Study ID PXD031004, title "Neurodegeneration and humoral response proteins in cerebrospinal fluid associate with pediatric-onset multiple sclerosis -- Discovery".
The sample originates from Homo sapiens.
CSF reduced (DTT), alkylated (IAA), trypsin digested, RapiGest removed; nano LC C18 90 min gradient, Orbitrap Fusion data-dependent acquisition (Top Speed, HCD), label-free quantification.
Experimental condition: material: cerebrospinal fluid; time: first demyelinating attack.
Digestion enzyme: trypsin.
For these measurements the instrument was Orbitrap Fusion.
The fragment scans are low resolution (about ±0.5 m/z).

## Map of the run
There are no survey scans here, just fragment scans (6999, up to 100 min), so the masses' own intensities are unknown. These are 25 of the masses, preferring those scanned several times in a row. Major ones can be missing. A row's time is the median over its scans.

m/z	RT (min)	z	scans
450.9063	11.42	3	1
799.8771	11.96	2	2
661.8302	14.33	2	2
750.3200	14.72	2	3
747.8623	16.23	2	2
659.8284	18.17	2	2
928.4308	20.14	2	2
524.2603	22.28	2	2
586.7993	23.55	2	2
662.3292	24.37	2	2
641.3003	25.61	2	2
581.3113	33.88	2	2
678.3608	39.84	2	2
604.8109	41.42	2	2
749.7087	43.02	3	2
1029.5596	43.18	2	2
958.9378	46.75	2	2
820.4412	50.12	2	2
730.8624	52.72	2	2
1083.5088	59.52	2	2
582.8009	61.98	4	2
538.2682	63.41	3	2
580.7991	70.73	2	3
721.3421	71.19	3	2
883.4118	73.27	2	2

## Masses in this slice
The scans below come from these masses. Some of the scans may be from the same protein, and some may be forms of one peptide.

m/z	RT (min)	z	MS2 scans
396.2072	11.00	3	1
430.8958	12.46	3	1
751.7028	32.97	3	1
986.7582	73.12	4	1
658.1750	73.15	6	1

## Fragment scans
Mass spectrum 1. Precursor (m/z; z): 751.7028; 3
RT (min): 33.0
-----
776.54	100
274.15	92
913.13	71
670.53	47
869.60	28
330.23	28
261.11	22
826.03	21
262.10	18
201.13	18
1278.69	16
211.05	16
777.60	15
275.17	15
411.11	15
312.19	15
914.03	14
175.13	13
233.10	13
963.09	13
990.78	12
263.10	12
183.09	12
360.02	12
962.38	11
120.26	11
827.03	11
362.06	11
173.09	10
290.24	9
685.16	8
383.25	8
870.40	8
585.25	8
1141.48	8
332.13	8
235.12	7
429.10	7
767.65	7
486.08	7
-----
Likeliest peptide: Q[Deamidated]AEVSSVPDHLTSC[Carbamidomethyl]VRPDVR, probability 99%
Identified fragments:
-----
776.54	100 "y13^2"
274.15	92 "y2"
913.13	71 "y16^2"
670.53	47 "y11^2"
869.60	28 "y15^2"
330.23	28 "b3"
261.11	22 "none"
826.03	21 "y14^2"
262.10	18 "none"
201.13	18 "b2"
1278.69	16 "none"
211.05	16 "none"
777.60	15 "none"
275.17	15 "none"
411.11	15 "b4-H2O"
312.19	15 "b3-H2O"
914.03	14 "none"
175.13	13 "y1"
233.10	13 "none"
963.09	13 "none"
990.78	12 "b18^2"
263.10	12 "none"
183.09	12 "b2-H2O"
360.02	12 "none"
962.38	11 "y17^2"
120.26	11 "none"
827.03	11 "none"
362.06	11 "none"
173.09	10 "a2"
290.24	9 "none"
685.16	8 "y18^3"
383.25	8 "none"
870.40	8 "none"
585.25	8 "b6-H2O"
1141.48	8 "none"
332.13	8 "none"
235.12	7 "none"
429.10	7 "b4"
767.65	7 "none"
486.08	7 "none"
-----

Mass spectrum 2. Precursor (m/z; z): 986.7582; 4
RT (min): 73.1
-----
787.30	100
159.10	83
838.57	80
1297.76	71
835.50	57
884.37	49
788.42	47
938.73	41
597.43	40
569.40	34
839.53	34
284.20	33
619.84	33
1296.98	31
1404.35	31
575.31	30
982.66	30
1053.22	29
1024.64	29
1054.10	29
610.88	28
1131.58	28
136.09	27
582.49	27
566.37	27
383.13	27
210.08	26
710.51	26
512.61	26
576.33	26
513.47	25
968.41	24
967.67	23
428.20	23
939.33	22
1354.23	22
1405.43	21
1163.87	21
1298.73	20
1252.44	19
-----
Likeliest peptide: RILTILQWLTLPDHERPSVYAFYSEQPDFSGHK, probability 99%
Identified fragments:
-----
787.30	100 "y7"
159.10	83 "W immonium"
838.57	80 "b7"
1297.76	71 "none"
835.50	57 "b21^3"
884.37	49 "b22^3"
788.42	47 "y7 iso1"
938.73	41 "b23^3"
597.43	40 "b5"
569.40	34 "b9^2 or a5"
839.53	34 "b7 iso1"
284.20	33 "y2"
619.84	33 "b10^2"
1296.98	31 "y22^2"
1404.35	31 "y24^2"
575.31	30 "y5"
982.66	30 "parent-H2O^4"
1053.22	29 "b26^3"
1024.64	29 "b8"
1054.10	29 "none"
610.88	28 "none"
1131.58	28 "y10"
136.09	27 "Y immonium"
582.49	27 "none"
566.37	27 "y10^2"
383.13	27 "none"
210.08	26 "none"
710.51	26 "b6"
512.61	26 "none"
576.33	26 "none"
513.47	25 "none"
968.41	24 "none"
967.67	23 "b24^3"
428.20	23 "y4"
939.33	22 "none"
1354.23	22 "none"
1405.43	21 "none"
1163.87	21 "none"
1298.73	20 "none"
1252.44	19 "b21^2"
-----

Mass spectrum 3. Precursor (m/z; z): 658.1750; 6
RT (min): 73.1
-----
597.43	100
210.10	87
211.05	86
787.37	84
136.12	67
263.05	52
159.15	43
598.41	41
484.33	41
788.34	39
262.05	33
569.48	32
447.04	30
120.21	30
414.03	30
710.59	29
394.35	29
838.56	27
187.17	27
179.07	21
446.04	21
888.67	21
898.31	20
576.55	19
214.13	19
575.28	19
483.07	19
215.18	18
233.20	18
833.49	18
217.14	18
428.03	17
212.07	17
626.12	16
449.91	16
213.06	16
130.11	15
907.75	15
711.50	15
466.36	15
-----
The same neutral mass as scan 2, at another charge and at about the same time. Recurring here: scan 2's b5, b6, b7, y5 and y7.
Likeliest peptide: RILTILQWLTLPDHERPSVYAFYSEQPDFSGHK, probability 90%
Identified fragments:
-----
597.43	100 "b5"
210.10	87 "none"
211.05	86 "none"
787.37	84 "y7"
136.12	67 "Y immonium"
263.05	52 "none"
159.15	43 "W immonium"
598.41	41 "b5 iso1"
484.33	41 "b4"
788.34	39 "y7 iso1"
262.05	33 "none"
569.48	32 "b9^2"
447.04	30 "none"
120.21	30 "F immonium"
414.03	30 "none"
710.59	29 "b6"
394.35	29 "y7^2"
838.56	27 "b7"
187.17	27 "none"
179.07	21 "none"
446.04	21 "none"
888.67	21 "none"
898.31	20 "y8-NH3"
576.55	19 "none"
214.13	19 "none"
575.28	19 "y5"
483.07	19 "none"
215.18	18 "none"
233.20	18 "none"
833.49	18 "none"
217.14	18 "none"
428.03	17 "none"
212.07	17 "none"
626.12	16 "none"
449.91	16 "none"
213.06	16 "none"
130.11	15 "y1-NH3"
907.75	15 "none"
711.50	15 "b6 iso1"
466.36	15 "b4-H2O"
-----

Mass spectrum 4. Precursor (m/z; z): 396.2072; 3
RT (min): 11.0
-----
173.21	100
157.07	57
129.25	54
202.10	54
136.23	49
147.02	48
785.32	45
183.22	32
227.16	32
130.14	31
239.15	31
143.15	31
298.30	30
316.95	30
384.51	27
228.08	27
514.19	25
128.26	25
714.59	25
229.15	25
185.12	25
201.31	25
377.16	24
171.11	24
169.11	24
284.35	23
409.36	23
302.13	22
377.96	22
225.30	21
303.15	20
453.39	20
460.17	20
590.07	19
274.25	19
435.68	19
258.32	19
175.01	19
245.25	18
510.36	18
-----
Likeliest peptide: SNTVASLHTEK, probability 90%
Identified fragments:
-----
173.21	100 "none"
157.07	57 "none"
129.25	54 "none"
202.10	54 "b2"
136.23	49 "none"
147.02	48 "y1"
785.32	45 "y7"
183.22	32 "none"
227.16	32 "none"
130.14	31 "none"
239.15	31 "y6^3"
143.15	31 "none"
298.30	30 "none"
316.95	30 "none"
384.51	27 "none"
228.08	27 "none"
514.19	25 "y4"
128.26	25 "none"
714.59	25 "none"
229.15	25 "none"
185.12	25 "none"
201.31	25 "none"
377.16	24 "y3"
171.11	24 "none"
169.11	24 "none"
284.35	23 "none"
409.36	23 "none"
302.13	22 "none"
377.96	22 "none"
225.30	21 "none"
303.15	20 "none"
453.39	20 "none"
460.17	20 "none"
590.07	19 "none"
274.25	19 "none"
435.68	19 "none"
258.32	19 "none"
175.01	19 "none"
245.25	18 "none"
510.36	18 "none"
-----

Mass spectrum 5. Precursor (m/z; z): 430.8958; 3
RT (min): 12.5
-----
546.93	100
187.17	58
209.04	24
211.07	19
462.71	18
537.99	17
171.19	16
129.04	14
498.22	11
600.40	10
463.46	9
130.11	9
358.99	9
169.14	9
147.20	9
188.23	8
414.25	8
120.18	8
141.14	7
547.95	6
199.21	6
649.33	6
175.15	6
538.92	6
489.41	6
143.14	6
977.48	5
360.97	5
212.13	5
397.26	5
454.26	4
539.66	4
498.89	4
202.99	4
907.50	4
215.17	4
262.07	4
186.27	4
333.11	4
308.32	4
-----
Likeliest peptide: VDPALGEFPFAK, probability 90%
Identified fragments:
-----
546.93	100 "none"
187.17	58 "a2"
209.04	24 "none"
211.07	19 "none"
462.71	18 "none"
537.99	17 "none"
171.19	16 "none"
129.04	14 "y1-H2O"
498.22	11 "none"
600.40	10 "none"
463.46	9 "none"
130.11	9 "none"
358.99	9 "none"
169.14	9 "none"
147.20	9 "y1"
188.23	8 "none"
414.25	8 "none"
120.18	8 "F immonium"
141.14	7 "none"
547.95	6 "none"
199.21	6 "none"
649.33	6 "none"
175.15	6 "none"
538.92	6 "none"
489.41	6 "none"
143.14	6 "none"
977.48	5 "none"
360.97	5 "none"
212.13	5 "none"
397.26	5 "none"
454.26	4 "none"
539.66	4 "none"
498.89	4 "none"
202.99	4 "none"
907.50	4 "none"
215.17	4 "b2"
262.07	4 "none"
186.27	4 "none"
333.11	4 "none"
308.32	4 "none"
-----

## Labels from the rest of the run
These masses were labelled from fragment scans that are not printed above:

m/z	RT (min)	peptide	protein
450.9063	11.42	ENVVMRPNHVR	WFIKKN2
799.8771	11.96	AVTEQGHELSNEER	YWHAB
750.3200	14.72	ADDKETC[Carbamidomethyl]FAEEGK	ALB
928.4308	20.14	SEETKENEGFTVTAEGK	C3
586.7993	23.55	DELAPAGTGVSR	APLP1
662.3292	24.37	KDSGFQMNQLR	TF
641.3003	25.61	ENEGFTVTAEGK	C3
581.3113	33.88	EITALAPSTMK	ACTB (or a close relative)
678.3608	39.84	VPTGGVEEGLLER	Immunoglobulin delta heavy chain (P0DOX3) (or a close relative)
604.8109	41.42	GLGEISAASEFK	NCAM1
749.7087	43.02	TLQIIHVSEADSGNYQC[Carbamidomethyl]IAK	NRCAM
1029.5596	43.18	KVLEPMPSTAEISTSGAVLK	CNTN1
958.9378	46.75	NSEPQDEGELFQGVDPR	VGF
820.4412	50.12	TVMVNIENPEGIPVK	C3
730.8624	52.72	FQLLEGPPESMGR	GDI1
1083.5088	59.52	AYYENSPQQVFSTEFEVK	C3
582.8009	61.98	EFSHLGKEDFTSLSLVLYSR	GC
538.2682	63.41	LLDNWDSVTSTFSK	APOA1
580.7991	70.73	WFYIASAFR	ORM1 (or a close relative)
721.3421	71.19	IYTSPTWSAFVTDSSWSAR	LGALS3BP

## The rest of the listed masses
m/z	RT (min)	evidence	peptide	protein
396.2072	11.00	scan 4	SNTVASLHTEK	-
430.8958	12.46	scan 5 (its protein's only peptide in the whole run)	VDPALGEFPFAK	ZCCHC9 (rests on one peptide)
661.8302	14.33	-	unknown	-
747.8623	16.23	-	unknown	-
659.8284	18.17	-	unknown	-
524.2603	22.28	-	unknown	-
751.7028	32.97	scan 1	Q[Deamidated]AEVSSVPDHLTSC[Carbamidomethyl]VRPDVR	ENPP2
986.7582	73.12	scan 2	RILTILQWLTLPDHERPSVYAFYSEQPDFSGHK	ENPP2
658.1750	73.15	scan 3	RILTILQWLTLPDHERPSVYAFYSEQPDFSGHK	ENPP2
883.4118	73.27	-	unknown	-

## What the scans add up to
- Scans 1, 2 and 3: 2 peptides of Autotaxin (ENPP2, Q13822). These scans cover residues 285-317 and 639-658 of its 863 residues.